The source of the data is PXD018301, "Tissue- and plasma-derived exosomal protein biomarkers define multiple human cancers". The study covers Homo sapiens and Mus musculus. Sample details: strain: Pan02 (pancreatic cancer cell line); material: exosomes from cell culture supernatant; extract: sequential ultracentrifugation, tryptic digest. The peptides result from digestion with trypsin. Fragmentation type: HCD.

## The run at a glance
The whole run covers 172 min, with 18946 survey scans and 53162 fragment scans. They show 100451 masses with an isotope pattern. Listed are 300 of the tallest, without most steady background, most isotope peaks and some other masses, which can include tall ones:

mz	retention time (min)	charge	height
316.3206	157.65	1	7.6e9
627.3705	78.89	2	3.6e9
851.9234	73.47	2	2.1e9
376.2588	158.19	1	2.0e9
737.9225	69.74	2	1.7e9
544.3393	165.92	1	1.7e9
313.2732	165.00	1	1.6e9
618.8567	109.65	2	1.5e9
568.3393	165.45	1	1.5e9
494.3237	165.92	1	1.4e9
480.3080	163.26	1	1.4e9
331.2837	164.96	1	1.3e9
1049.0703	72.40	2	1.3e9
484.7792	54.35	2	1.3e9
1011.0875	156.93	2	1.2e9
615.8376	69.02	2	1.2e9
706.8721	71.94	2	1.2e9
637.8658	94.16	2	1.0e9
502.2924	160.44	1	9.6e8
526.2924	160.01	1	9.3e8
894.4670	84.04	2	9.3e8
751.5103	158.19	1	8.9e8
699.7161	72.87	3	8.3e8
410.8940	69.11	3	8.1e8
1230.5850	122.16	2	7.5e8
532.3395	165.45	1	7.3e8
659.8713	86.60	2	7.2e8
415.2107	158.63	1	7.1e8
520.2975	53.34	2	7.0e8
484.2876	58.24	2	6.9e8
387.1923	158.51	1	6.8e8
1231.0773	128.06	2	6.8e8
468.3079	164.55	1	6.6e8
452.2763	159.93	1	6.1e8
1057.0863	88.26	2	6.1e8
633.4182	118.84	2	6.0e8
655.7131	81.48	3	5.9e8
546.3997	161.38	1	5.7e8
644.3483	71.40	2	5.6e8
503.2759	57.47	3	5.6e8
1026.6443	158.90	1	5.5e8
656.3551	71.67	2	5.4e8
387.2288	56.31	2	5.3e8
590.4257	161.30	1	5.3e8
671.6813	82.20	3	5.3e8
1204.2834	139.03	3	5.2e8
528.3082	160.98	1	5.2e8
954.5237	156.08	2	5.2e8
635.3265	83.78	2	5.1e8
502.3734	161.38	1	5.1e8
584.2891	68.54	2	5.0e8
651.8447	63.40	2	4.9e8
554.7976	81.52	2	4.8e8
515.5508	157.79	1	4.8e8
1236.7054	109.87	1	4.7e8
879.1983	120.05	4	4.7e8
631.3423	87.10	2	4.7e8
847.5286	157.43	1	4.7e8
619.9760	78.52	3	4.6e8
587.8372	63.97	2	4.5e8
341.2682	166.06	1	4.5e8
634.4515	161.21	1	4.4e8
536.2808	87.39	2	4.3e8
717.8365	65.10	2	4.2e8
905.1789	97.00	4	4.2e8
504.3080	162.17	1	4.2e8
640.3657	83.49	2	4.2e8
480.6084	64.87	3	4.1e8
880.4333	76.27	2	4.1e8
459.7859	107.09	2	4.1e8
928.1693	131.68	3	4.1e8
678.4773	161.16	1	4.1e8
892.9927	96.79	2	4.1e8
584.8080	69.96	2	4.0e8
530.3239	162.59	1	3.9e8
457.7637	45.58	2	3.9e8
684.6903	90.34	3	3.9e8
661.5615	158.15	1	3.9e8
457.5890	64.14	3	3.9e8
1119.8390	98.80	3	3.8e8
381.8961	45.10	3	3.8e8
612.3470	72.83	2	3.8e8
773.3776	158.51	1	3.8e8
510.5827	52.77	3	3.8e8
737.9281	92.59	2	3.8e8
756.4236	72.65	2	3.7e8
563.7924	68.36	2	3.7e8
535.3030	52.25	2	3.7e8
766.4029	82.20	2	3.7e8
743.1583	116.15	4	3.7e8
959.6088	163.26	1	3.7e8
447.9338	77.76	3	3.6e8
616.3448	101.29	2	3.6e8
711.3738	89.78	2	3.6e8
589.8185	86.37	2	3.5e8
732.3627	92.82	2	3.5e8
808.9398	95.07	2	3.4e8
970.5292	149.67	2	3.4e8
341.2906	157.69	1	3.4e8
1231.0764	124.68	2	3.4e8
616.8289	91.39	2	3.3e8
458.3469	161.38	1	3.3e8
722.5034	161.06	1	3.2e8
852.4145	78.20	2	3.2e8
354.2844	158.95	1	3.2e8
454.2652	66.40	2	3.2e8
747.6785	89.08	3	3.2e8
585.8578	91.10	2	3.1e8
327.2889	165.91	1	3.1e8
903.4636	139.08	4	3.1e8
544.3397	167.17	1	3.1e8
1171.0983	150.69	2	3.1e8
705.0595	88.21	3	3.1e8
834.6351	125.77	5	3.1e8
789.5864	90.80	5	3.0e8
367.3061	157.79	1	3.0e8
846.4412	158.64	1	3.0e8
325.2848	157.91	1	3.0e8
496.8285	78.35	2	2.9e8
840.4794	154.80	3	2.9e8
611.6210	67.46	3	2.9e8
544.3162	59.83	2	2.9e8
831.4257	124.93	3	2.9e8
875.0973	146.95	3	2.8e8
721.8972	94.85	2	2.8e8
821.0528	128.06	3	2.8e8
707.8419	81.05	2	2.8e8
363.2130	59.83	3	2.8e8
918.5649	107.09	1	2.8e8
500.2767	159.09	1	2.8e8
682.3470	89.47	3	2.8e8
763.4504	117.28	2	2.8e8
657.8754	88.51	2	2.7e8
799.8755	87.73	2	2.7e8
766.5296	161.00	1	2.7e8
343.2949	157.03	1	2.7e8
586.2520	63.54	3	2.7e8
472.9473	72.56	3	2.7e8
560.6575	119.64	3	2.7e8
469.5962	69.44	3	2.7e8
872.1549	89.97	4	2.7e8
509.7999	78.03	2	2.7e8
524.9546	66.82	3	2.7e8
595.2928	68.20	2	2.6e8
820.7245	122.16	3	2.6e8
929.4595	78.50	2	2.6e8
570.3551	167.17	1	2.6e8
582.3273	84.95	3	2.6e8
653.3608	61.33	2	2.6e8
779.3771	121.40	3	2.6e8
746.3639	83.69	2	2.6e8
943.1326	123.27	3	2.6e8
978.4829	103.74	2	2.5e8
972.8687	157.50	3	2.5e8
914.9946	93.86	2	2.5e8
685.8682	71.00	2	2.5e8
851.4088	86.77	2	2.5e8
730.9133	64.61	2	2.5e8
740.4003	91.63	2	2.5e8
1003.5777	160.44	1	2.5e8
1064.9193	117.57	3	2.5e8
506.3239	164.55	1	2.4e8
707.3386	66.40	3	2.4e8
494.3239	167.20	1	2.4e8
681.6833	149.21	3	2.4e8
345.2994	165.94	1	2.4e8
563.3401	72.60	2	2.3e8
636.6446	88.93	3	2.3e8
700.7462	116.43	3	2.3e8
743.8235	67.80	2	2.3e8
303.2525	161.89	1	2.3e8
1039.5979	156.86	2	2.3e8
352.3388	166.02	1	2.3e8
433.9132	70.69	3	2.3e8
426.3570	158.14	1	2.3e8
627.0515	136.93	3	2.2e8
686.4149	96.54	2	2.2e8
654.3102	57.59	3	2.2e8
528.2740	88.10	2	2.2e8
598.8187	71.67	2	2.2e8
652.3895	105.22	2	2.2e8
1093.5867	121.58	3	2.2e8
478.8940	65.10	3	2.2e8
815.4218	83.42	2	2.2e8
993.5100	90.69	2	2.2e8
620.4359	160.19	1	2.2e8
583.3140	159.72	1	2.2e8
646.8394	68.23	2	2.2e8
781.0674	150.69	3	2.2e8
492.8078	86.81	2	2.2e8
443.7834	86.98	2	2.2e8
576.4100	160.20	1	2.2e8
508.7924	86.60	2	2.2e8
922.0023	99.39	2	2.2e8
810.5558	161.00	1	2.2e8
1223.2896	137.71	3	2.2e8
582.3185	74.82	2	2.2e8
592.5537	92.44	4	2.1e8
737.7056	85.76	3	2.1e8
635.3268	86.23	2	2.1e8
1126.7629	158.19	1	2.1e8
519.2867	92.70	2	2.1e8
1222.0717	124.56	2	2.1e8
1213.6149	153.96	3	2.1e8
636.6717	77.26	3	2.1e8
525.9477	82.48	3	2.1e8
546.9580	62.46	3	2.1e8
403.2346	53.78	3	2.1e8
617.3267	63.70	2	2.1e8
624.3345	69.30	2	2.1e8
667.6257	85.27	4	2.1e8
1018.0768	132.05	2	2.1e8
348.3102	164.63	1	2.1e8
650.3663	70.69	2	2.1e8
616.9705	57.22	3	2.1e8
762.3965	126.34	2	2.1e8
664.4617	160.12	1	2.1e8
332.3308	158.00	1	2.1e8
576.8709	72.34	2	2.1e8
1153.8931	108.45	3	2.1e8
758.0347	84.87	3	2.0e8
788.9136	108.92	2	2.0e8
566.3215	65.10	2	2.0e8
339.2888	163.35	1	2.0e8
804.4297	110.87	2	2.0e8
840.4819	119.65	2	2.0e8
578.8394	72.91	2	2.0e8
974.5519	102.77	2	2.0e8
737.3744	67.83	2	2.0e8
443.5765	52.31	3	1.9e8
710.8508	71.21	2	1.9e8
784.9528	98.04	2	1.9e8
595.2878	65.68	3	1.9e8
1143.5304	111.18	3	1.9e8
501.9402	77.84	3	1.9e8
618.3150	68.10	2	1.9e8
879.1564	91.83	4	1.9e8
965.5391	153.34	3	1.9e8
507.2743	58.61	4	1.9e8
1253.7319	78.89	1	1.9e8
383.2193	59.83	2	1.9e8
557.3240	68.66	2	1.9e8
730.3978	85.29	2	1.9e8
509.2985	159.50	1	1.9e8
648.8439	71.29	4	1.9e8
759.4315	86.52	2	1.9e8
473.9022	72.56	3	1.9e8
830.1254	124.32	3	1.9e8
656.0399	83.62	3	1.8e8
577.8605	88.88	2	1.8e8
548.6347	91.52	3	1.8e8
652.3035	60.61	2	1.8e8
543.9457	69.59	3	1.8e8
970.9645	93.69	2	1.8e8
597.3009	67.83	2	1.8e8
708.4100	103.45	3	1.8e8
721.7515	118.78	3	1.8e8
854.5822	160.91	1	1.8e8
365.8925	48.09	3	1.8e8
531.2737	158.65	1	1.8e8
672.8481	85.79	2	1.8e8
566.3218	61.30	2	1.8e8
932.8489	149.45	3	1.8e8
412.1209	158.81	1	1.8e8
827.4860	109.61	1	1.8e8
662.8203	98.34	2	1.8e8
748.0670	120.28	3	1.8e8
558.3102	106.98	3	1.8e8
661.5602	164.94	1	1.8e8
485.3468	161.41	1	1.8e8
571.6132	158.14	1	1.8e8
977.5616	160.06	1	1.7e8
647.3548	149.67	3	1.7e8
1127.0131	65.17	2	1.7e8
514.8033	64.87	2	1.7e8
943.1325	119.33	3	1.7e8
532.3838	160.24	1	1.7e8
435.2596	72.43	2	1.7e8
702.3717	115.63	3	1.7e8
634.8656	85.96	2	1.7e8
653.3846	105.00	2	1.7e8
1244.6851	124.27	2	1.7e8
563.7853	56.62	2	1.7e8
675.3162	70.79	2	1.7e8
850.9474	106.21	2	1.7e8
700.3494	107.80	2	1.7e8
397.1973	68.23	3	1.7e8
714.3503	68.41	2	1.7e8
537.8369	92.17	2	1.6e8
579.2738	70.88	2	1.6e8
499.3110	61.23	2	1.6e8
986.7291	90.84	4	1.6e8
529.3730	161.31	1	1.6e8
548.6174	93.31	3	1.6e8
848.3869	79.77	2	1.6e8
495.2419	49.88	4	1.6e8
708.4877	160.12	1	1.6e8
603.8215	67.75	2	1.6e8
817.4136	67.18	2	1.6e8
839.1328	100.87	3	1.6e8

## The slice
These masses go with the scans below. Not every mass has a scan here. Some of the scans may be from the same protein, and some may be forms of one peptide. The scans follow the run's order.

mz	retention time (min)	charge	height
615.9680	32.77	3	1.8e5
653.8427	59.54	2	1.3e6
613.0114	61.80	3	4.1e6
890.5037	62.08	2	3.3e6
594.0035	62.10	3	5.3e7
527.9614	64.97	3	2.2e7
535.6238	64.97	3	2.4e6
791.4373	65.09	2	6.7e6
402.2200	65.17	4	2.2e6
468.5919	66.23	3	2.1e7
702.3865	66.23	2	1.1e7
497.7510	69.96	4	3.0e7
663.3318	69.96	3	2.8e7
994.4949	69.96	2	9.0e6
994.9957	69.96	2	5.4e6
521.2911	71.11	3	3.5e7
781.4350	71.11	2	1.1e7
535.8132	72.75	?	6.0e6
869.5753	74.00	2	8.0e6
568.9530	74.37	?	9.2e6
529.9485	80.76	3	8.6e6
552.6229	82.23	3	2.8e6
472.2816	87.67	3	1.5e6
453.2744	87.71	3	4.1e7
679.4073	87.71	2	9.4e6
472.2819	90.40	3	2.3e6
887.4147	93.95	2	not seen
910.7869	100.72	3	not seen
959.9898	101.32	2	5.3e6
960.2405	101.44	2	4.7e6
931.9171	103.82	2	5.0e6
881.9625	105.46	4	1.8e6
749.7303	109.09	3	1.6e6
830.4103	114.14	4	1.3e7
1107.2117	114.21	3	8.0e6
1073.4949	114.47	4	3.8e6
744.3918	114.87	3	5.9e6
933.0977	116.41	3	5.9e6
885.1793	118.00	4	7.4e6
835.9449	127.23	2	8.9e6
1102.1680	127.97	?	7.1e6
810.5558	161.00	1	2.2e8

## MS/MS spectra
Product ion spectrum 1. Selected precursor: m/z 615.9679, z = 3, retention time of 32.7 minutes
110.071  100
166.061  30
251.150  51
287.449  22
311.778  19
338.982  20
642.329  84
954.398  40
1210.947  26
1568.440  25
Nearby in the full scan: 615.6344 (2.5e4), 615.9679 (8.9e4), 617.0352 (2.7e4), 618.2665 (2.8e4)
Identified fragments:
y5: 642.329
b2 +LH: 251.150
imm. H: 110.071
Peptide matches:
* LHGAWTRHEDPQQNR as its M+1 isotope, weak

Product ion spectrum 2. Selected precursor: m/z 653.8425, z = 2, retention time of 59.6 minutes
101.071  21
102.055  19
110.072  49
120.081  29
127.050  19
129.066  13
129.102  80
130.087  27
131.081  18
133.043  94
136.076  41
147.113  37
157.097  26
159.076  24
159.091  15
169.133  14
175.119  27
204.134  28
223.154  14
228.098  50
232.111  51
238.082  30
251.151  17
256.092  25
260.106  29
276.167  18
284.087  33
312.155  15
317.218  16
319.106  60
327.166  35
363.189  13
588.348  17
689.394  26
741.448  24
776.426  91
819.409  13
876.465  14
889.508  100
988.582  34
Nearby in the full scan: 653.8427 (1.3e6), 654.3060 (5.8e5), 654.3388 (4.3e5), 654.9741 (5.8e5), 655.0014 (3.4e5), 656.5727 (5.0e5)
Identified fragments:
y1 +R: 175.119
y2 +T: 276.167
y5 +QAI: 588.348
y6 +T: 689.394
y7 +S: 776.426
y8 +L: 889.508
y9 +V: 988.582
b2 +SA: 159.076
b3 +C(cam): 319.106
a2: 131.081
imm. Q: 101.071
imm. C(cam): 133.043
Peptide matches:
* SAC(cam)VLSTQAITR, very strong

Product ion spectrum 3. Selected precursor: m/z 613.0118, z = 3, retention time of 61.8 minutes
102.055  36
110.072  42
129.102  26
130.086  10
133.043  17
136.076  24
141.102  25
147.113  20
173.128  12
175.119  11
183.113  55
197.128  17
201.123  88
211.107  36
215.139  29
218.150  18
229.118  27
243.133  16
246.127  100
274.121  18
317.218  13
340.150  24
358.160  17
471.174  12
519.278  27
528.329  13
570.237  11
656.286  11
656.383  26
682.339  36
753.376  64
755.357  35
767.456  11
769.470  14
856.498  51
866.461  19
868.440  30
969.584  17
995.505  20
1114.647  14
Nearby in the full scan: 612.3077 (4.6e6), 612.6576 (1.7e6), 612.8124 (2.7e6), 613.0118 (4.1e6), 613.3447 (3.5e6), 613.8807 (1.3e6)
Identified fragments:
y1 +K: 147.113
y4 +QRP: 528.329
y5 +Q: 656.383
y6 +I: 769.470
y7 +S: 856.498
y8 +I: 969.584
b5: 656.286
b6 +V: 755.357
b7 +L: 868.440
y1-H2O: 129.102
y1-NH3: 130.086
imm. E: 102.055
Peptide matches:
* KPEDE(cam)VLISIQQRPK, very weak
* KPE(cam)DEVLISIQQRPK, very weak
* KPED(cam)EVLISIQQRPK, very weak
* K(cam)PEDEVLISIQQRPK, very weak
These differ only in where the modification sits.

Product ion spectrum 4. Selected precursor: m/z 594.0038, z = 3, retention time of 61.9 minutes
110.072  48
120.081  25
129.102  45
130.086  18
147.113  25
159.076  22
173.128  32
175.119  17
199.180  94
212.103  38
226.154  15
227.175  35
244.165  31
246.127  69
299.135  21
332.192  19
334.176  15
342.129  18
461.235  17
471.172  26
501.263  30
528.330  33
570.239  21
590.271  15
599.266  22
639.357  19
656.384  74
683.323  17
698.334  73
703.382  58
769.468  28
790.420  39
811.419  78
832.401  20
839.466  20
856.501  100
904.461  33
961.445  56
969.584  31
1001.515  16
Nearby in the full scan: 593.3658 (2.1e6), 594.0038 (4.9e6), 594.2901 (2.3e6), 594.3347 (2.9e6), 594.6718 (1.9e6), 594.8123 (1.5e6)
Identified fragments:
y1 +K: 147.113
y2 +P: 244.165
y4 +QR: 528.330
y5 +Q: 656.384
y6 +I: 769.468
y7 +S: 856.501
y8 +I: 969.584
b2 +KP: 226.154
b5 +EDE: 599.266
b6 +V: 698.334
b7 +L: 811.419
y1-H2O: 129.102
y1-NH3: 130.086
y5-NH3: 639.357
y7-NH3: 839.466
internal LI-CO: 199.180
internal LI: 227.175
internal PED: 342.129
internal PEDE: 471.172
internal PEDEV: 570.239
internal PEDEVL: 683.323
Peptide matches:
* KPEDEVLISIQQRPK, very strong

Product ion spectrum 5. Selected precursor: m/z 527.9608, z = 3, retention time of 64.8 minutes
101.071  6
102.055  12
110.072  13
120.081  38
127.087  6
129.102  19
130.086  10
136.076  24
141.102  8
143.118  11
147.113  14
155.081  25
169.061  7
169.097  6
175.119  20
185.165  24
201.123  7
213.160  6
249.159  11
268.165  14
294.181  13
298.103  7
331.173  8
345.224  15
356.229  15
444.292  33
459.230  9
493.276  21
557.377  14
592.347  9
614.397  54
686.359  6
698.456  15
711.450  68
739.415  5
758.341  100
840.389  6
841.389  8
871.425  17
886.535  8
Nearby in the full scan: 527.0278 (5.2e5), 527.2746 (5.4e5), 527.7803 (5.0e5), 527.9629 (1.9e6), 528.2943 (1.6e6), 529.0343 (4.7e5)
Identified fragments:
y1 +R: 175.119
y3 +AV: 345.224
y4 +V: 444.292
y5 +I: 557.377
y6 +G: 614.397
y7 +P: 711.450
y7 2+: 356.229
b3 +SSR: 331.173
b4 +Q: 459.230
b7 +PSD: 758.341
b8 +L: 871.425
y14-NH3 2+: 739.415
internal PG-CO: 127.087
internal PG: 155.081
internal IV-CO: 185.165
internal IV: 213.160
internal LPG: 268.165
imm. Q: 101.071
Peptide matches:
* SSRQPSDLPGIVAVR, very strong

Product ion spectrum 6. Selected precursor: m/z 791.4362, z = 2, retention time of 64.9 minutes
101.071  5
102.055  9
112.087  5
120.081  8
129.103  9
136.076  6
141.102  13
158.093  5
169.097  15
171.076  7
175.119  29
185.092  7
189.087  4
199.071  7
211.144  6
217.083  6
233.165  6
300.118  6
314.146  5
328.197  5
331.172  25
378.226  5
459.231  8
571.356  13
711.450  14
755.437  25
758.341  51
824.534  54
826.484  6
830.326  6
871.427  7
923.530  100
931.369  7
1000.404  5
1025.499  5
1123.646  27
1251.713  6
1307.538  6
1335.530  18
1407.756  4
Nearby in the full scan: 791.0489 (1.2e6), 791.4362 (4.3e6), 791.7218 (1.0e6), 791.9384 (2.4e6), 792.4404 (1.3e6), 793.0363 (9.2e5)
Same neutral mass as scan 5, in a different charge state and at about the same time. Shared peaks include that scan's b3, b4, b7, b8, y1 and y7.
Identified fragments:
y1 +R: 175.119
y7: 711.450
y8 +L: 824.534
y11 +PSD: 1123.646
y12 +Q: 1251.713
b3 +SSR: 331.172
b4 +Q: 459.231
b7 +PSD: 758.341
b8 +L: 871.427
b10 +PG: 1025.499
b14: 1407.756
y1-NH3: 158.093
y3-NH3: 328.197
b3-NH3: 314.146
internal PS: 185.092
internal LP: 211.144
internal PSD: 300.118
imm. Q: 101.071
imm. R-NH3: 112.087
Peptide matches:
* SSRQPSDLPGIVAVR, strong

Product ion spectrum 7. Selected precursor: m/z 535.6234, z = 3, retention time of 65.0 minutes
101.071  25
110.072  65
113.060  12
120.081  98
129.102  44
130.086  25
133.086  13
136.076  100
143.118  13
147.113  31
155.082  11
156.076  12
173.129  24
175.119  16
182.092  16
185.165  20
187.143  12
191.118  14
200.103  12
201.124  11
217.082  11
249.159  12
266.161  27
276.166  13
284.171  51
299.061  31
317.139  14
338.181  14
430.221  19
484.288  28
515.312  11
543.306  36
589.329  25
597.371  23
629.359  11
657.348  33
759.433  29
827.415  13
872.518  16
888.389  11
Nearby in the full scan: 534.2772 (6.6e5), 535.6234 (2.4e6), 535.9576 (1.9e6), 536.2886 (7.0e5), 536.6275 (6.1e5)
Identified fragments:
y1 +K: 147.113
y2 +H: 284.171
y4 +SI: 484.288
y5 +L: 597.371
b2 +C(cam)R: 317.139
b3 +L: 430.221
b4 +I: 543.306
b5 +N: 657.348
y1-H2O: 129.102
y1-NH3: 130.086
y2-H2O: 266.161
b7-H2O: 827.415
a4: 515.312
a5: 629.359
internal LS-CO: 173.129
internal LS: 201.124
internal SIH: 338.181
imm. H: 110.072
imm. Y: 136.076
Peptide matches:
* C(cam)RLINTSYLSIHK, very strong

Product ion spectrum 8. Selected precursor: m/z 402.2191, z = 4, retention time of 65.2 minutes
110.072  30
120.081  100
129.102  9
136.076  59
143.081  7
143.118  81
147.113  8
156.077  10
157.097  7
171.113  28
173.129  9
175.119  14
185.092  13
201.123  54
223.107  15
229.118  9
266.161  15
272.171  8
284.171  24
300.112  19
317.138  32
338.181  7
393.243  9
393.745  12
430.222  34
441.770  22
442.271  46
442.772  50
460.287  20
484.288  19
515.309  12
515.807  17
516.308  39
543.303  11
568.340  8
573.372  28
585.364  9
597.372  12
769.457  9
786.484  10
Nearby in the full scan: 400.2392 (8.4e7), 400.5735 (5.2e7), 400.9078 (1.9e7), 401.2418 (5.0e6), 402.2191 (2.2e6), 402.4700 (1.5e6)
Identified fragments:
y1 +K: 147.113
y2 +H: 284.171
y4 +SI: 484.288
y5 +L: 597.372
b2 +C(cam)R: 317.138
b3 +L: 430.222
b4 +I: 543.303
y1-H2O: 129.102
y2-H2O: 266.161
b2-NH3: 300.112
a4: 515.309
internal SIH: 338.181
imm. H: 110.072
imm. Y: 136.076
a4 M+1: 516.308
Peptide matches:
* C(cam)RLINTSYLSIHK as its M+1 isotope, strong

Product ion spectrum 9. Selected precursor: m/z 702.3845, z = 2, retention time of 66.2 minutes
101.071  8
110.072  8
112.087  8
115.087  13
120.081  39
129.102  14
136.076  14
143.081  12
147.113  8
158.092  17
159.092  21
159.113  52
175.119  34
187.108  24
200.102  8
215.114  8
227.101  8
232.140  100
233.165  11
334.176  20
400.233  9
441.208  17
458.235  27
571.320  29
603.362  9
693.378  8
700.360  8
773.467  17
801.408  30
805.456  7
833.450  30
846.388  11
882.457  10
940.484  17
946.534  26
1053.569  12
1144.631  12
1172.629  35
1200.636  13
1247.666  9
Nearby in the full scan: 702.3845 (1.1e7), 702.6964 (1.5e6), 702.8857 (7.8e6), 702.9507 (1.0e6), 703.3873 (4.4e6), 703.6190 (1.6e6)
Identified fragments:
y1 +R: 175.119
y2 +G: 232.140
y4 +PE: 458.235
y5 +L: 571.320
y6 +E: 700.360
y7 +T: 801.408
b2 +SV: 187.108
b3 +F: 334.176
b5 +LR: 603.362
b7 +TE: 833.450
b8 +L: 946.534
b10 +PE: 1172.629
y1-NH3: 158.092
y2-NH3: 215.114
y4-NH3: 441.208
y8-NH3: 940.484
y9-NH3: 1053.569
y10-NH3: 1200.636
a2: 159.113
a7: 805.456
a10: 1144.631
prec-H2O 2+: 693.378
internal PE: 227.101
imm. R-NH3: 112.087
imm. F: 120.081
Peptide matches:
* SVFLRTELPEGR, very strong

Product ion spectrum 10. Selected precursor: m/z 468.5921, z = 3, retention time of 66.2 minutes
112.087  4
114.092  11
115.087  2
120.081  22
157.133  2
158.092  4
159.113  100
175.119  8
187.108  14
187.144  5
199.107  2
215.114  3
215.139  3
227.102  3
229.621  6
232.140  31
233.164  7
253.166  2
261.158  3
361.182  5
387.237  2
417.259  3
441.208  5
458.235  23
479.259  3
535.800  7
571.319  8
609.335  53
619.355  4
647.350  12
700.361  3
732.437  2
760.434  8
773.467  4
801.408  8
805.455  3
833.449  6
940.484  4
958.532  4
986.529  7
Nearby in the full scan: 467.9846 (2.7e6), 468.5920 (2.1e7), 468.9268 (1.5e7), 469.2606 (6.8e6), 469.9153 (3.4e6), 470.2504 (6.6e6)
Same neutral mass as scan 9, in a different charge state and at about the same time. Shared peaks include scan 9's b2, b7, y1, y2, y4, y5, y6 and y7.
Identified fragments:
y1 +R: 175.119
y2 +G: 232.140
y3 +E: 361.182
y4 +P: 458.235
y4 2+: 229.621
y5 +L: 571.319
y6 +E: 700.361
y7 +T: 801.408
y8 2+ +R: 479.259
y9 2+ +L: 535.800
y10 2+ +F: 609.335
b2 +SV: 187.108
b7: 833.449
y1-NH3: 158.092
y2-NH3: 215.114
y4-NH3: 441.208
y8-NH3: 940.484
a2: 159.113
a7: 805.455
internal PE-CO: 199.107
internal PE: 227.102
internal FL-CO: 233.164
internal FL: 261.158
internal FLR: 417.259
imm. R-NH3: 112.087
imm. F: 120.081
Peptide matches:
* SVFLRTELPEGR, very strong

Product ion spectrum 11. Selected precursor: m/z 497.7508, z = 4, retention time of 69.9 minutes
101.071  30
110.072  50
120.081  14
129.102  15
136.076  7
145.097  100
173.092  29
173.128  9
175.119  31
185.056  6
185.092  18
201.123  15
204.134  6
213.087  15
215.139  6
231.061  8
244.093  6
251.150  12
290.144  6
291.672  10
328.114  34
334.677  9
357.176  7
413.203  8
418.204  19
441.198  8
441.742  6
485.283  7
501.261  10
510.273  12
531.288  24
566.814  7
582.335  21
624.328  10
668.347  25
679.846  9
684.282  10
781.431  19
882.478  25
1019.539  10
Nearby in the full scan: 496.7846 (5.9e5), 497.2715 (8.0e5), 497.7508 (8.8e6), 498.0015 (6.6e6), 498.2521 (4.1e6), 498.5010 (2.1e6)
Identified fragments:
y1 +R: 175.119
y2 +D: 290.144
y3 +Q: 418.204
y4 +L: 531.288
y5 +H: 668.347
y5 2+: 334.677
y6 +L: 781.431
y7 +T: 882.478
y7 2+: 441.742
y8 +H: 1019.539
y8 2+: 510.273
y9 2+ +L: 566.814
y10 2+ +D: 624.328
b2 +TA: 173.092
y11-NH3 2+: 679.846
a2: 145.097
internal PD-CO: 185.092
internal PD: 213.087
internal TL: 215.139
internal DD: 231.061
internal QD: 244.093
internal LH: 251.150
internal PDD: 328.114
internal DLQ: 357.176
internal PDDL: 441.198
internal PDDLQD: 684.282
imm. Q: 101.071
imm. H: 110.072
Peptide matches:
* TAPDDLQDLHTLHLQDR, very strong

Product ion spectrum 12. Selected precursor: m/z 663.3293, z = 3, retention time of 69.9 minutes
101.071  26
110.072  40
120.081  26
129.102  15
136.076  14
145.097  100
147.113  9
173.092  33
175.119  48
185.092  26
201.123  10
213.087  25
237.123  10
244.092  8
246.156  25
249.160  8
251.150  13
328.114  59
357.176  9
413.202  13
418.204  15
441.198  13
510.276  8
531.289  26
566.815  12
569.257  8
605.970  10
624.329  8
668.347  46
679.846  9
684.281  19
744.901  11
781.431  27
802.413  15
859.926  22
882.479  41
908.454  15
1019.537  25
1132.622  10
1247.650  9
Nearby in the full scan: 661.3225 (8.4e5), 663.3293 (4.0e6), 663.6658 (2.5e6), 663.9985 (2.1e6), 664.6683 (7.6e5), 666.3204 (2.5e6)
The same neutral mass as scan 11, in a different charge state and at about the same time. The peaks in common include scan 11's y4, y5, y6, y7, y8, y8 2+, y9 2+ and y10 2+.
Identified fragments:
y1 +R: 175.119
y3 +QD: 418.204
y4 +L: 531.289
y5 +H: 668.347
y6 +L: 781.431
y7 +T: 882.479
y8 +H: 1019.537
y8 2+: 510.276
y9 +L: 1132.622
y9 2+: 566.815
y10 +D: 1247.650
y10 2+: 624.329
y12 2+ +LQ: 744.901
y13 2+ +D: 802.413
y14 2+ +D: 859.926
y15 2+ +P: 908.454
y15 3+: 605.970
b2 +TA: 173.092
y11-NH3 2+: 679.846
a2: 145.097
internal PD-CO: 185.092
internal PD: 213.087
internal QD: 244.092
internal LH: 251.150
internal PDD: 328.114
internal DLQ: 357.176
internal PDDL: 441.198
internal PDDLQ: 569.257
internal PDDLQD: 684.281
imm. Q: 101.071
imm. H: 110.072
Peptide matches:
* TAPDDLQDLHTLHLQDR, very strong

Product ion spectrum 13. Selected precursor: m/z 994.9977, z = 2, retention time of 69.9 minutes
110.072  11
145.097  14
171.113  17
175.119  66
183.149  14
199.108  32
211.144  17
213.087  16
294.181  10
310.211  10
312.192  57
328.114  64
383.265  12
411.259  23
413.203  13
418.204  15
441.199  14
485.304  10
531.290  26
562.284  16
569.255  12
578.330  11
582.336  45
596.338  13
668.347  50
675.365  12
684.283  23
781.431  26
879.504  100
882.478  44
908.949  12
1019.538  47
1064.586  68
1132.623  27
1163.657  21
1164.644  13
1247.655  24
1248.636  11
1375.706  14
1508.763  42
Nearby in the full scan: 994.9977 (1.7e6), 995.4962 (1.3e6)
Identified fragments:
y1 +R: 175.119
y3 +QD: 418.204
y4 +L: 531.290
y5 +H: 668.347
y6 +L: 781.431
y7 +T: 882.478
y8 +H: 1019.538
y9 +L: 1132.623
y10 +D: 1247.655
y11 +Q: 1375.706
a2: 145.097
internal PDD: 328.114
internal PDDL: 441.199
internal PDDLQ: 569.255
internal PDDLQD: 684.283
imm. H: 110.072
Peptide matches:
* TAPDDLQDLHTLHLQDR as its M+1 isotope, very strong

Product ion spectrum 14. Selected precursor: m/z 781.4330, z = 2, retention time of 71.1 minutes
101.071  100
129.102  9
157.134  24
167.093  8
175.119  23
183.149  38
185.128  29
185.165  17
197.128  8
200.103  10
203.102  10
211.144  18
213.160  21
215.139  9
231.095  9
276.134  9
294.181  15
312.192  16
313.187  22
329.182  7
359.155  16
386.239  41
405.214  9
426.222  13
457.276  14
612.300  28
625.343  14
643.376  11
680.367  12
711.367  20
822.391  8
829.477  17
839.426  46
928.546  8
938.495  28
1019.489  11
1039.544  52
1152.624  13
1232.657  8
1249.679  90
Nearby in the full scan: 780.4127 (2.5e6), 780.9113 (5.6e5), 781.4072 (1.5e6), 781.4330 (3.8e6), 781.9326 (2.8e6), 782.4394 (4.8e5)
Identified fragments:
y1 +R: 175.119
y3 +NH: 426.222
y4 +W: 612.300
y5 +V: 711.367
y6 +Q: 839.426
y7 +V: 938.495
y8 +T: 1039.544
y9 +I: 1152.624
y10 +P: 1249.679
y10 2+: 625.343
b2 +LA: 185.128
b3 +Q: 313.187
y11-H2O 2+: 680.367
a2: 157.134
internal PI-CO: 183.149
internal IT-H2O: 197.128
internal AQ: 200.103
internal PI: 211.144
internal IT: 215.139
internal PIT-H2O: 294.181
internal PIT: 312.192
internal TVQ: 329.182
imm. Q: 101.071
Peptide matches:
* LAQPITVQVWNHR, very strong

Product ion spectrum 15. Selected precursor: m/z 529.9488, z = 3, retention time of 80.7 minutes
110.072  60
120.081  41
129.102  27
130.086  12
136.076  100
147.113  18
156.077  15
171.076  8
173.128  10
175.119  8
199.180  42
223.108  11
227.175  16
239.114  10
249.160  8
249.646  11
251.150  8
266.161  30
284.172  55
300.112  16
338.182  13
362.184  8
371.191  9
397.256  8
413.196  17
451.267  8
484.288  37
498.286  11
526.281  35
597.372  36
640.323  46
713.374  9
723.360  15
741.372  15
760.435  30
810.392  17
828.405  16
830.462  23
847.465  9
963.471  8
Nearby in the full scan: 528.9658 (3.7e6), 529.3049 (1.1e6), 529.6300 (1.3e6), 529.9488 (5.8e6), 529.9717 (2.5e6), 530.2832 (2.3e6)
Compared with scan 7, the neutral mass is about 17.02 Da lighter. Shared peaks include that scan's y1, y2, y4 and y5. Shifted by that mass: scan 7's b2 to 300.112, b3 to 413.196, b4 to 526.281, b5 to 640.323.
Identified fragments:
y1 +K: 147.113
y2 +H: 284.172
y3 +I: 397.256
y4 +S: 484.288
y5 +L: 597.372
y6 +Y: 760.435
y7 +S: 847.465
b2 +C(pyrocam)R: 300.112
b3 +L: 413.196
b4 +I: 526.281
b5 +N: 640.323
b6 +T: 741.372
b6 2+: 371.191
b7 +S: 828.405
y1-H2O: 129.102
y1-NH3: 130.086
y2-H2O: 266.161
b6-H2O: 723.360
b6-H2O 2+: 362.184
b7-H2O: 810.392
a4: 498.286
a6: 713.374
internal LI-CO: 199.180
internal LI: 227.175
internal IH: 251.150
internal SIH: 338.182
internal LSIH: 451.267
imm. H: 110.072
imm. Y: 136.076
Peptide matches:
* C(pyrocam)RLINTSYLSIHK, moderate

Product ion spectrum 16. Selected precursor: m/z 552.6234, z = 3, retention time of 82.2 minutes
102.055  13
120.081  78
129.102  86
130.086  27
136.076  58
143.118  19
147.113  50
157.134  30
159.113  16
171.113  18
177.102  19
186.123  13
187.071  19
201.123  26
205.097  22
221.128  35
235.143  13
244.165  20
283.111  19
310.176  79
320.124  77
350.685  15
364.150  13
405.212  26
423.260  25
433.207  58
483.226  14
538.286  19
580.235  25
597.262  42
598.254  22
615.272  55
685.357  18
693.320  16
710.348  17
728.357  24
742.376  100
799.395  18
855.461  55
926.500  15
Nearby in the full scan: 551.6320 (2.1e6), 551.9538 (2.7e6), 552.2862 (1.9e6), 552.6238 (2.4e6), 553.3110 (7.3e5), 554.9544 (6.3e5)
Identified fragments:
y1 +K: 147.113
y2 +Y: 310.176
y3 +I: 423.260
y4 +D: 538.286
y5 +F: 685.357
y6 +G: 742.376
y7 +I: 855.461
y8 +A: 926.500
b2 +EG: 187.071
b6: 615.272
b7 +L: 728.357
b8 +A: 799.395
y1-H2O: 129.102
y1-NH3: 130.086
b6-H2O: 597.262
b7-H2O: 710.348
a1: 102.055
internal IG-CO: 143.118
internal IG: 171.113
internal GF-CO: 177.102
internal GK: 186.123
internal GF: 205.097
internal GFD: 320.124
internal IGFD: 433.207
imm. F: 120.081
imm. Y: 136.076
Peptide matches:
* EGKGENLAIGFDIYK as its M+2 isotope, very strong

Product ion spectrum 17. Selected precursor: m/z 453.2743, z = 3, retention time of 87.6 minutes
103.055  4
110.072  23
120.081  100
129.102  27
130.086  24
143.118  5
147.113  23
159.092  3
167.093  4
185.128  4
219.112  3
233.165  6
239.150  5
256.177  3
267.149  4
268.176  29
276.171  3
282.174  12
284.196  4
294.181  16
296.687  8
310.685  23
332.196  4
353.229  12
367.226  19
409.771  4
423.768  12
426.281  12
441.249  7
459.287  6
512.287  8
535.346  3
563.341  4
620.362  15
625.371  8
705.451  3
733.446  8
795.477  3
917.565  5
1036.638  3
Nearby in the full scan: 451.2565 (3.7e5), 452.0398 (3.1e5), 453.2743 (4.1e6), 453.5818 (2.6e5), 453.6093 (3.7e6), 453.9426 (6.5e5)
Identified fragments:
y1 +K: 147.113
y2 +F: 294.181
y3 +F: 441.249
y4 +A: 512.287
y5 +L: 625.371
y7 +GL: 795.477
b2 +VR: 256.177
b4 +LG: 426.281
b5 +H: 563.341
b5 2+: 282.174
b6 +G: 620.362
b6 2+: 310.685
b7 +L: 733.446
b7 2+: 367.226
b8 2+ +L: 423.768
b9 +A: 917.565
b9 2+: 459.287
y1-H2O: 129.102
y1-NH3: 130.086
y2-H2O: 276.171
b2-NH3: 239.150
b2-NH3 2+: 120.081
a5: 535.346
a7: 705.451
internal LA: 185.128
internal AF: 219.112
internal GLL: 284.196
internal LAF: 332.196
imm. H: 110.072
Peptide matches:
* VRLGHGLLAFFK, very strong

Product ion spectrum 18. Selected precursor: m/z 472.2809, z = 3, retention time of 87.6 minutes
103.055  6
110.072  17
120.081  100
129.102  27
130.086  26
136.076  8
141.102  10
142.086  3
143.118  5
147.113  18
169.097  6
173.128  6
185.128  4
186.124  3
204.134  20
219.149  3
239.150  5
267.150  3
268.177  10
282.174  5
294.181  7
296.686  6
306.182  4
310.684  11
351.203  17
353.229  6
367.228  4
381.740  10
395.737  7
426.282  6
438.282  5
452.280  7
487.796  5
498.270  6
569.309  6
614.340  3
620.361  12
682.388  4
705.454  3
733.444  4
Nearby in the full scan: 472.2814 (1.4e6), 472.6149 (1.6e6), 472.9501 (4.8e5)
Identified fragments: no assignments
Peptide matches: unidentified

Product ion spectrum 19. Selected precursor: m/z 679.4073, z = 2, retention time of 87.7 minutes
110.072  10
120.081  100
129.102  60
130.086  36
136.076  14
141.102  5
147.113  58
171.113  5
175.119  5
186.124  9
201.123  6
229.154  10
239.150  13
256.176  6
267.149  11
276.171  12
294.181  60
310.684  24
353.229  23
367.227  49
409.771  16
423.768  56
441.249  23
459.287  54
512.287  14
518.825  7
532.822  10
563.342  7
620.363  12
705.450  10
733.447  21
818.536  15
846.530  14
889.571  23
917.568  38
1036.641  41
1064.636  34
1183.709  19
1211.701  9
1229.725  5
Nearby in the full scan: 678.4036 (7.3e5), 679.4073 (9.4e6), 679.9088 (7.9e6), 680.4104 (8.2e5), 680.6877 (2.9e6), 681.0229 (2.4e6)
The same neutral mass as scan 17, in a different charge state and at about the same time. Recurring here: scan 17's b7 2+, b8 2+, b9, b9 2+, y1, y2, y3 and y4.
Identified fragments:
y1 +K: 147.113
y2 +F: 294.181
y3 +F: 441.249
y4 +A: 512.287
b2 +VR: 256.176
b5 +LGH: 563.342
b6 +G: 620.363
b6 2+: 310.684
b7 +L: 733.447
b7 2+: 367.227
b8 +L: 846.530
b8 2+: 423.768
b9 +A: 917.568
b9 2+: 459.287
b10 +F: 1064.636
b10 2+: 532.822
b11 +F: 1211.701
y1-H2O: 129.102
y1-NH3: 130.086
y2-H2O: 276.171
b2-NH3: 239.150
a7: 705.450
a8: 818.536
a9: 889.571
a10: 1036.641
a11: 1183.709
internal LG: 171.113
imm. H: 110.072
imm. F: 120.081
Peptide matches:
* VRLGHGLLAFFK, very strong

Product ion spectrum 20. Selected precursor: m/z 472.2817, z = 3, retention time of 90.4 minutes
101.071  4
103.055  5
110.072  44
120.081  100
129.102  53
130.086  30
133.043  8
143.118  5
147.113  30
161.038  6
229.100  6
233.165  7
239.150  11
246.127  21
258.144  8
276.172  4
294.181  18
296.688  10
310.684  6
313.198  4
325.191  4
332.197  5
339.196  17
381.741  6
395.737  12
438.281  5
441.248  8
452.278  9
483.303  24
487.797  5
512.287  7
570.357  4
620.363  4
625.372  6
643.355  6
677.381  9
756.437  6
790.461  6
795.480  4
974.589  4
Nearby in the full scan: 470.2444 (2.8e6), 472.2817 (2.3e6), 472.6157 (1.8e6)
Identified fragments:
y1 +K: 147.113
y2 +F: 294.181
y3 +F: 441.248
y4 +A: 512.287
y5 +L: 625.372
y7 +GL: 795.480
b2 +(cam)-VR: 313.198
b4 +LG: 483.303
b5 +H: 620.363
b5 2+: 310.684
b6 +G: 677.381
b6 2+: 339.196
b7 +L: 790.461
b7 2+: 395.737
b8 2+ +L: 452.278
b9 +A: 974.589
b9 2+: 487.797
y1-NH3: 130.086
y2-H2O: 276.172
a1: 129.102
internal LAF: 332.197
imm. H: 110.072
imm. F: 120.081
Peptide matches:
* (cam)-VRLGHGLLAFFK, weak
* VRLGH(cam)GLLAFFK, very weak
These differ only in where the modification sits.

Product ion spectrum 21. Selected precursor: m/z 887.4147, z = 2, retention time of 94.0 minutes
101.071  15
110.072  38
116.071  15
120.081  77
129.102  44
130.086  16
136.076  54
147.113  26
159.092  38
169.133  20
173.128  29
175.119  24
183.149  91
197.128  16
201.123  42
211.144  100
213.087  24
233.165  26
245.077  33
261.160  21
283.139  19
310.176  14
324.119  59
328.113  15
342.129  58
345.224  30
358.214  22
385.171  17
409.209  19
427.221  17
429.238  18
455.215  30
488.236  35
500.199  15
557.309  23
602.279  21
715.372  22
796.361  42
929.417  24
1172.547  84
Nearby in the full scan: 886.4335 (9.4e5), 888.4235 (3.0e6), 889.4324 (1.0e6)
Identified fragments:
y1 +K: 147.113
y2 +Y: 310.176
y10: 1172.547
b2 +ED: 245.077
b3 +P: 342.129
b4 +L: 455.215
b5 +F: 602.279
y1-H2O: 129.102
y1-NH3: 130.086
b3-H2O: 324.119
a4: 427.221
internal PLF: 358.214
internal PATD: 385.171
internal PATDD: 500.199
imm. F: 120.081
imm. Y: 136.076
Peptide matches:
* EDPLFPATDDSLYYK, strong

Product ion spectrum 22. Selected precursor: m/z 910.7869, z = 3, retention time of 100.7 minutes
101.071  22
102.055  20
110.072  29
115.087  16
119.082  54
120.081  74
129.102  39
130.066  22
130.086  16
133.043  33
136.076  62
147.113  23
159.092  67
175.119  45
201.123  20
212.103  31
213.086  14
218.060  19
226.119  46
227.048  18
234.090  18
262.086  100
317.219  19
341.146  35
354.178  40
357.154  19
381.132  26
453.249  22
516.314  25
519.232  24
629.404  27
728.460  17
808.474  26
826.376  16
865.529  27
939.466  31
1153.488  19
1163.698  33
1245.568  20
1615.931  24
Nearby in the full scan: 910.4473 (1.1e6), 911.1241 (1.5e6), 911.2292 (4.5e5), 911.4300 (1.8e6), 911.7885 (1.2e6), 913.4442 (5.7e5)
Identified fragments:
y1 +K: 147.113
y3 +GL: 317.219
y6 +GAA: 516.314
y7 +L: 629.404
y8 +V: 728.460
y9 +H: 865.529
y12 +AQV: 1163.698
y16: 1615.931
y16 2+: 808.474
b2 +TC(cam): 262.086
y1-H2O: 129.102
y1-NH3: 130.086
a2: 234.090
internal SL: 201.123
internal C(cam)G: 218.060
internal PQ: 226.119
internal PQQ: 354.178
internal PQQV: 453.249
imm. Q: 101.071
imm. H: 110.072
imm. C(cam): 133.043
imm. Y: 136.076
imm. W: 159.092
Peptide matches:
* TC(cam)WSSLC(cam)GYPQQVAQVHVLGAAGLK, strong

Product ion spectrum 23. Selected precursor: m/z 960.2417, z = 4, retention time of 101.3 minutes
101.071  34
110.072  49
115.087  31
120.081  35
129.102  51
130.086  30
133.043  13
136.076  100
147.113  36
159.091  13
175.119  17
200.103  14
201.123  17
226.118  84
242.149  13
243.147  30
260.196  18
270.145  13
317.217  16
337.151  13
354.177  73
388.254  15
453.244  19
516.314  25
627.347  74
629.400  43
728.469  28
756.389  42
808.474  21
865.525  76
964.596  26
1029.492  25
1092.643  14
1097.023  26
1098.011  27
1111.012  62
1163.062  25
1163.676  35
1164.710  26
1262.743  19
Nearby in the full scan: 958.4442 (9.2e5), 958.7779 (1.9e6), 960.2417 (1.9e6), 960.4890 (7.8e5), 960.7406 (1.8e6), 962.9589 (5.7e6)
Identified fragments:
y1 +K: 147.113
y2 +L: 260.196
y3 +G: 317.217
y4 +A: 388.254
y6 +GA: 516.314
y7 +L: 629.400
y8 +V: 728.469
y9 +H: 865.525
y10 +V: 964.596
y11 +Q: 1092.643
y12 +A: 1163.676
y13 +V: 1262.743
y16 2+ +PQQ: 808.474
b5: 627.347
b6 +E: 756.389
b17 2+: 1029.492
b18 2+ +Y: 1111.012
y1-H2O: 129.102
y1-NH3: 130.086
internal AQ: 200.103
internal SL: 201.123
internal PQ: 226.118
internal LGA: 242.149
internal PQQ: 354.177
internal PQQV: 453.244
imm. Q: 101.071
imm. H: 110.072
imm. C(cam): 133.043
imm. Y: 136.076
imm. W: 159.091
Peptide matches:
* ELRLDEPPRTC(cam)WSSLC(cam)GYPQQVAQVHVLGAAGLK as its M+2 isotope, strong

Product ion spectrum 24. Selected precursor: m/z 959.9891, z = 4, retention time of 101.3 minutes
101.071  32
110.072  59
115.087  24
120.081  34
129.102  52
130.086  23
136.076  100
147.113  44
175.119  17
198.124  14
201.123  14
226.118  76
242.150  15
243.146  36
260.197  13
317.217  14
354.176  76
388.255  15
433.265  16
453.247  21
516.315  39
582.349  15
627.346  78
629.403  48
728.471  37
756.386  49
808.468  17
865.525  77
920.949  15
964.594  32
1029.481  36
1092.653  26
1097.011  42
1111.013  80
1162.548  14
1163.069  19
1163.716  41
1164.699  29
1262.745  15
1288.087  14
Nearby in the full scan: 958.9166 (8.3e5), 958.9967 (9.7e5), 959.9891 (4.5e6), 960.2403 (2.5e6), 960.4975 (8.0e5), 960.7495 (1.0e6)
Identified fragments:
y1 +K: 147.113
y2 +L: 260.197
y3 +G: 317.217
y4 +A: 388.255
y6 +GA: 516.315
y7 +L: 629.403
y8 +V: 728.471
y9 +H: 865.525
y9 2+: 433.265
y10 +V: 964.594
y11 +Q: 1092.653
y12 2+ +A: 582.349
y16 2+: 808.468
b5: 627.346
b6 +E: 756.386
b15 2+: 920.949
b17 2+ +C(cam)G: 1029.481
b18 2+ +Y: 1111.013
y1-H2O: 129.102
y1-NH3: 130.086
internal PQ-CO: 198.124
internal SL: 201.123
internal PQ: 226.118
internal LGA: 242.150
internal PQQ: 354.176
internal PQQV: 453.247
imm. Q: 101.071
imm. H: 110.072
imm. Y: 136.076
Peptide matches:
* ELRLDEPPRTC(cam)WSSLC(cam)GYPQQVAQVHVLGAAGLK as its M+1 isotope, very strong

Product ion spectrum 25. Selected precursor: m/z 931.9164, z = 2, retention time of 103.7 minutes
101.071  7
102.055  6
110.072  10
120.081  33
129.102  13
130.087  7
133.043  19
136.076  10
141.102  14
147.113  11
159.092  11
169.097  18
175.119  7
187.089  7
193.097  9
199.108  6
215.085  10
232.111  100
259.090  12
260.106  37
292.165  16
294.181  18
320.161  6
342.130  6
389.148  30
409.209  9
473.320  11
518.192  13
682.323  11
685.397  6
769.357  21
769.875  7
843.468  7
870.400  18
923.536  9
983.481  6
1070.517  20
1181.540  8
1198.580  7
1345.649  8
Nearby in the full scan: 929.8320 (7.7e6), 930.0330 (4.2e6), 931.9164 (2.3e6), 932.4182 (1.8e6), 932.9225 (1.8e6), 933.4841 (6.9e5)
Identified fragments:
y1 +K: 147.113
y2 +F: 294.181
y3 +D: 409.209
y5 +C(cam)L: 682.323
y6 +S: 769.357
y7 +T: 870.400
y8 +L: 983.481
y9 +S: 1070.517
y10 +Q: 1198.580
y11 +F: 1345.649
b2 +C(cam)V: 260.106
b3 +E: 389.148
b4 +E: 518.192
y1-H2O: 129.102
y1-NH3: 130.087
y10-NH3: 1181.540
a1: 133.043
a2: 232.111
imm. Q: 101.071
imm. E: 102.055
imm. F: 120.081
Peptide matches:
* C(cam)VEEFQSLTSC(cam)LDFK, very strong

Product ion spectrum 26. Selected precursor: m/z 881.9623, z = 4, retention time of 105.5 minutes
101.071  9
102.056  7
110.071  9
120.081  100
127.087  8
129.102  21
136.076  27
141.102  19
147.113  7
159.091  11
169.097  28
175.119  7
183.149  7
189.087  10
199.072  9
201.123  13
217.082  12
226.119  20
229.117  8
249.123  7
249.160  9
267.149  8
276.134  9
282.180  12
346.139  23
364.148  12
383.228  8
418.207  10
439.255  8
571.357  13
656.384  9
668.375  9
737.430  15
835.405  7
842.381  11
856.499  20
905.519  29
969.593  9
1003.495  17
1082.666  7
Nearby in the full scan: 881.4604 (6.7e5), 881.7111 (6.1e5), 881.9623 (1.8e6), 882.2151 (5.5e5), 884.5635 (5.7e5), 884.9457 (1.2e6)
Identified fragments:
y1 +K: 147.113
y5: 656.384
y7 +SI: 856.499
y9 +LI: 1082.666
b2 +DT: 217.082
b3 +F: 364.148
y1-H2O: 129.102
b2-H2O: 199.072
b3-H2O: 346.139
a2: 189.087
internal IS: 201.123
internal PQ: 226.119
internal EV: 229.117
internal TF: 249.123
internal FQ: 276.134
imm. Q: 101.071
imm. E: 102.056
imm. F: 120.081
imm. Y: 136.076
Peptide matches:
* DTFFQNPQYVFEVKKPEDEVLISIQQRPK as its M+2 isotope, strong

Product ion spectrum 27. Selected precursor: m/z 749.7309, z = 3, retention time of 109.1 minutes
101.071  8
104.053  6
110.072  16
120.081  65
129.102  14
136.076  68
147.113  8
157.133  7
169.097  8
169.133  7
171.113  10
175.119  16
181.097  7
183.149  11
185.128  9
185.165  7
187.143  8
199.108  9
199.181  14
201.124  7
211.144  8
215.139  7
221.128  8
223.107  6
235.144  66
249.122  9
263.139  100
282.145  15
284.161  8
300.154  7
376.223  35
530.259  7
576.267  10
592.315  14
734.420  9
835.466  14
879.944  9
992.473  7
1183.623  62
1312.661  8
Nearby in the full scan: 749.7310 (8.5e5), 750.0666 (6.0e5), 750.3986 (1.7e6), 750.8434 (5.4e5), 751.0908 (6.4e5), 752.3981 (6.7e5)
Identified fragments:
y1 +R: 175.119
y6: 734.420
y7 +T: 835.466
y10 +PGH(cam): 1183.623
y10 2+: 592.315
y11 +E: 1312.661
y15 2+: 879.944
b2 +YV: 263.139
b3 +I: 376.223
a2: 235.144
internal PT-CO: 171.113
internal PT-H2O: 181.097
internal IP-CO: 183.149
internal PT: 199.108
internal IP: 211.144
internal TF-CO: 221.128
internal TF: 249.122
internal PTT-H2O: 282.145
internal PTT: 300.154
internal PTTFE: 576.267
imm. H: 110.072
imm. F: 120.081
imm. Y: 136.076
Peptide matches:
* YVIIPTTFEPGH(cam)TGEFLLR, weak

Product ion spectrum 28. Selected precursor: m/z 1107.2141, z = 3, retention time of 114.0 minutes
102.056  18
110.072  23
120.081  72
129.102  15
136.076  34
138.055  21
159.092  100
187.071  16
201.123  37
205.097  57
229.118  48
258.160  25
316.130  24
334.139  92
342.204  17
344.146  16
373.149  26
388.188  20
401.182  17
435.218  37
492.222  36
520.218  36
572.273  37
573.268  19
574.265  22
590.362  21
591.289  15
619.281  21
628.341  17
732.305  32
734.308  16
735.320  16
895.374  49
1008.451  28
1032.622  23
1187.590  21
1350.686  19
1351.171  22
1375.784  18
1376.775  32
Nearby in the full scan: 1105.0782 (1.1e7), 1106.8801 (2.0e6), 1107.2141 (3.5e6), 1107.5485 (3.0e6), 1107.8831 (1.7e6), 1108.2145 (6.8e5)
Identified fragments:
y4: 435.218
y5 +H: 572.273
y6 +C(cam): 732.305
y7 +Y: 895.374
y8 +I: 1008.451
y23 2+: 1350.686
b2 +FG: 205.097
b3 +E: 334.139
b4 +W: 520.218
b5 +V: 619.281
b6 +D: 734.308
y1-H2O: 129.102
b3-H2O: 316.130
a4: 492.222
a5: 591.289
internal GE: 187.071
internal TV: 201.123
internal GEW: 373.149
internal WVD: 401.182
imm. E: 102.056
imm. H: 110.072
imm. F: 120.081
imm. Y: 136.076
imm. W: 159.092
Peptide matches:
* FGEWVDVIVDDRLPTVNNQLIYC(cam)HSNSK as its M+1 isotope, moderate
* FGEWVDVIVDDRLPTVNN(deam)QLIYC(cam)HSNSK, very weak
* FGEWVDVIVDDRLPTVN(deam)NQLIYC(cam)HSNSK, very weak
The 1 Da shift has two readings: isotope or deamidation.

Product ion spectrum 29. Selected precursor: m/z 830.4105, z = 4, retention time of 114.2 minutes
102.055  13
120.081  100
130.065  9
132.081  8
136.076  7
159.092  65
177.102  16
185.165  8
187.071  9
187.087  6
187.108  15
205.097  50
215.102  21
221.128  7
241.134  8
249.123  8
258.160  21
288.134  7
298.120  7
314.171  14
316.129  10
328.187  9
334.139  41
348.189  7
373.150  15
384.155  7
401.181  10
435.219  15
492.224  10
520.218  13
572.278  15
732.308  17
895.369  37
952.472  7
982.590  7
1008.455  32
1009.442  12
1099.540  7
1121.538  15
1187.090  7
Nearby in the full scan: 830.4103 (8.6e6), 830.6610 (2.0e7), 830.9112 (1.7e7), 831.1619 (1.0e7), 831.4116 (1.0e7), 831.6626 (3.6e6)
Identified fragments:
y3 +NSK: 348.189
y4 +S: 435.219
y5 +H: 572.278
y6 +C(cam): 732.308
y7 +Y: 895.369
y8 +I: 1008.455
y9 +L: 1121.538
y20 2+: 1187.090
b2 +FG: 205.097
b3 +E: 334.139
b4 +W: 520.218
b19 2+: 1099.540
b2-H2O: 187.087
b3-H2O: 316.129
a2: 177.102
a4: 492.224
internal GE: 187.071
internal VD-CO: 187.108
internal VD: 215.102
internal VDV: 314.171
internal DVI: 328.187
internal GEW: 373.150
internal WVD: 401.181
imm. E: 102.055
imm. F: 120.081
imm. Y: 136.076
imm. W: 159.092
Peptide matches:
* FGEWVDVIVDDRLPTVNNQLIYC(cam)HSNSK, strong

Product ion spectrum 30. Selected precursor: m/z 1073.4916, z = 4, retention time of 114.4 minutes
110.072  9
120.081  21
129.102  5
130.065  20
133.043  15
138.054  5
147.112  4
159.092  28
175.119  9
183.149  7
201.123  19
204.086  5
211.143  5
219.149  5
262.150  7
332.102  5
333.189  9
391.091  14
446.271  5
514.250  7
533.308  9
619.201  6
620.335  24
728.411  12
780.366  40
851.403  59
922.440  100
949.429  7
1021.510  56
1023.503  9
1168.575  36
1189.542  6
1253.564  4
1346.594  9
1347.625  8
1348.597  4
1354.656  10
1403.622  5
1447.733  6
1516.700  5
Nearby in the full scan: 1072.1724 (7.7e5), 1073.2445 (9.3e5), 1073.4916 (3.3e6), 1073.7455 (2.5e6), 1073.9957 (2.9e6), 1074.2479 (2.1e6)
Identified fragments:
y1 +R: 175.119
y2 +S: 262.150
y3 +A: 333.189
y4 +L: 446.271
y5 +S: 533.308
y6 +S: 620.335
y7 +C(cam): 780.366
y8 +A: 851.403
y9 +A: 922.440
y10 +V: 1021.510
y11 +F: 1168.575
y12 +W: 1354.656
b5: 619.201
b11: 1346.594
b12 +G: 1403.622
b13 +I: 1516.700
b21 2+: 1189.542
b22 2+ +Q: 1253.564
a2: 201.123
internal GNC(cam): 332.102
internal C(cam)DD: 391.091
internal PRLFVD: 728.411
imm. H: 110.072
imm. F: 120.081
imm. C(cam): 133.043
imm. W: 159.092
Peptide matches:
* DIC(cam)DDPRLFVDGISSHDLHQGQVGNC(cam)WFVAAC(cam)SSLASR as its M+1 isotope, moderate
* DIC(cam)DDPRLFVDGISSHDLHQGQVGN(deam)C(cam)WFVAAC(cam)SSLASR, very weak
The 1 Da shift has two readings: isotope or deamidation.

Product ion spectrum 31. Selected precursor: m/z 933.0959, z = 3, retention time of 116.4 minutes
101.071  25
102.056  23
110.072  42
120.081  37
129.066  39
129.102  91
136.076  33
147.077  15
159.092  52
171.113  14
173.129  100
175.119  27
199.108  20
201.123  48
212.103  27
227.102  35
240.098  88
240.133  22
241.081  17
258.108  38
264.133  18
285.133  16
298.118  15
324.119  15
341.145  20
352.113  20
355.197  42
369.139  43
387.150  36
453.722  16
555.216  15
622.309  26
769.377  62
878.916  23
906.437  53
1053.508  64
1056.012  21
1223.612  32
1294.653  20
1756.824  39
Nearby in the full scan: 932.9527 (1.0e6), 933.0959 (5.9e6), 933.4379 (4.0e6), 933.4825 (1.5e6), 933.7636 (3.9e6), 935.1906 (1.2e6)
Identified fragments:
y1 +R: 175.119
y4 +NFW: 622.309
y5 +F: 769.377
y6 +H: 906.437
y6 2+: 453.722
y7 +F: 1053.508
y9 +GI: 1223.612
y10 +A: 1294.653
y14: 1756.824
y14 2+: 878.916
y17 2+ +PEK: 1056.012
b2 +EQ: 258.108
b3 +E: 387.150
b2-H2O: 240.098
b2-NH3: 241.081
b3-H2O: 369.139
b4-H2O: 555.216
a1: 102.056
internal AG: 129.066
internal GI: 171.113
internal PE-CO: 199.108
internal NP: 212.103
internal PE: 227.102
internal FH: 285.133
internal NPE: 341.145
internal PEK: 355.197
imm. Q: 101.071
imm. H: 110.072
imm. F: 120.081
imm. Y: 136.076
imm. W: 159.092
Peptide matches:
* EQEWNPEKPDSYAGIFHFNFWR, very strong

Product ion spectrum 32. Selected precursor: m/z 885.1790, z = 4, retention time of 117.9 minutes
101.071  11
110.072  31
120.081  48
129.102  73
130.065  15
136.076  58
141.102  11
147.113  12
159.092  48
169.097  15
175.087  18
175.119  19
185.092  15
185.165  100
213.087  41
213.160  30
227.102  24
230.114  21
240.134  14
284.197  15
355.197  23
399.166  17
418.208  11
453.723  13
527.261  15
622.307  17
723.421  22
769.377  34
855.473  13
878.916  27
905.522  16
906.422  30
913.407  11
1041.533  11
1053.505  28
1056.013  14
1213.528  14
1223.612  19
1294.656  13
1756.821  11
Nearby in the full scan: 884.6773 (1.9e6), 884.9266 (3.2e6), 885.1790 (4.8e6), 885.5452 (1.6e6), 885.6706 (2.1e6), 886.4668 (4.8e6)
Identified fragments:
y1 +R: 175.119
y4 +NFW: 622.307
y5 +F: 769.377
y6 2+ +H: 453.723
y7 +F: 1053.505
y7 2+: 527.261
y9 +GI: 1223.612
y10 +A: 1294.656
y14: 1756.821
y14 2+: 878.916
y17 2+ +PEK: 1056.013
b2 +VI: 213.160
a2: 185.165
internal PD-CO: 185.092
internal PD: 213.087
internal PE: 227.102
internal PEK: 355.197
internal PDW: 399.166
imm. Q: 101.071
imm. H: 110.072
imm. F: 120.081
imm. Y: 136.076
imm. W: 159.092
Peptide matches:
* VIPDWKEQEWNPEKPDSYAGIFHFNFWR as its M+2 isotope, strong

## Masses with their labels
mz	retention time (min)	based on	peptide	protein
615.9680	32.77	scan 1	LHGAWTRHEDPQQNR as its M+1 isotope (uncertain)	Capn5, if the peptide is right
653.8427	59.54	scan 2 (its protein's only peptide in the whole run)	SAC(cam)VLSTQAITR	Dip2a (rests on one peptide)
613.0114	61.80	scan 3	KPEDE(cam)VLISIQQRPK (only a guess)	Capn5, if the peptide is right
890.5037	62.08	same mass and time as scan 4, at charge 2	KPEDEVLISIQQRPK	Capn5
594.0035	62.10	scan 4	KPEDEVLISIQQRPK	Capn5
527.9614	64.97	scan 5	SSRQPSDLPGIVAVR	Capn5
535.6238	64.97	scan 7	C(cam)RLINTSYLSIHK	Capn5
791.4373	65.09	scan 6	SSRQPSDLPGIVAVR	Capn5
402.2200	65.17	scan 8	C(cam)RLINTSYLSIHK as its M+1 isotope	Capn5
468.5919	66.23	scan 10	SVFLRTELPEGR	Capn5
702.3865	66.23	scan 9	SVFLRTELPEGR	Capn5
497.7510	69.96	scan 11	TAPDDLQDLHTLHLQDR	Capn5
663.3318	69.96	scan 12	TAPDDLQDLHTLHLQDR	Capn5
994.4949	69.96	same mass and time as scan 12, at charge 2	TAPDDLQDLHTLHLQDR	Capn5
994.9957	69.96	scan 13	TAPDDLQDLHTLHLQDR as its M+1 isotope	Capn5
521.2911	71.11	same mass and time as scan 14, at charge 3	LAQPITVQVWNHR	Capn5
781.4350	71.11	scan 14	LAQPITVQVWNHR	Capn5
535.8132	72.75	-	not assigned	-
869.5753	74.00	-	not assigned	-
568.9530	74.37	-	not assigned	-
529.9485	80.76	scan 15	C(pyrocam)RLINTSYLSIHK (uncertain)	Capn5, if the peptide is right
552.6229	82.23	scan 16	EGKGENLAIGFDIYK as its M+2 isotope	Capn5
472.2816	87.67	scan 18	not assigned	-
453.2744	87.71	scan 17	VRLGHGLLAFFK	Capn5
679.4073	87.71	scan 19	VRLGHGLLAFFK	Capn5
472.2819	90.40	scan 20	(cam)-VRLGHGLLAFFK (only a guess)	Capn5, if the peptide is right
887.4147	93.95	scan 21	EDPLFPATDDSLYYK	Capn5
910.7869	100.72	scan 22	TC(cam)WSSLC(cam)GYPQQVAQVHVLGAAGLK	Capn5
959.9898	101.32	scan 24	ELRLDEPPRTC(cam)WSSLC(cam)GYPQQVAQVHVLGAAGLK as its M+1 isotope	Capn5
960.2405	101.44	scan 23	ELRLDEPPRTC(cam)WSSLC(cam)GYPQQVAQVHVLGAAGLK as its M+2 isotope	Capn5
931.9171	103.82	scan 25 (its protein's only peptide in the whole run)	C(cam)VEEFQSLTSC(cam)LDFK	Apom (rests on one peptide)
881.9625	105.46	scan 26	DTFFQNPQYVFEVKKPEDEVLISIQQRPK as its M+2 isotope	Capn5
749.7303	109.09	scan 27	YVIIPTTFEPGH(cam)TGEFLLR (only a guess)	Capn5, if the peptide is right
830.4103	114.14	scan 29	FGEWVDVIVDDRLPTVNNQLIYC(cam)HSNSK	Capn5
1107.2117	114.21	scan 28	FGEWVDVIVDDRLPTVNNQLIYC(cam)HSNSK as its M+1 isotope (uncertain)	Capn5
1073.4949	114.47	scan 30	DIC(cam)DDPRLFVDGISSHDLHQGQVGNC(cam)WFVAAC(cam)SSLASR as its M+1 isotope (uncertain)	Capn5
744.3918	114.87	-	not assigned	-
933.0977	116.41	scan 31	EQEWNPEKPDSYAGIFHFNFWR	Capn5
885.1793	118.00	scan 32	VIPDWKEQEWNPEKPDSYAGIFHFNFWR as its M+2 isotope	Capn5
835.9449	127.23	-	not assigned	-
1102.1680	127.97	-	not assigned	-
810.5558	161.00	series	probably a PEG-type polymer or detergent, one of a series 44.026 Da apart in neutral mass	-

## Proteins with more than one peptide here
- Scans 4, 5, 6, 7, 8, 9, 10, 11, 12, 13, 14, 16, 17, 19, 21, 22, 23, 24, 26, 28, 29, 30, 31 and 32: 16 peptides of Calpain-5 (Capn5, O08688). These scans cover residues 28-42, 56-93, 100-155, 262-273, 340-352, 382-410, 416-430, 456-467, 497-530, 573-585 and 599-630 of its 640 residues. Scans 1, 3, 15, 20 and 27 may belong here too.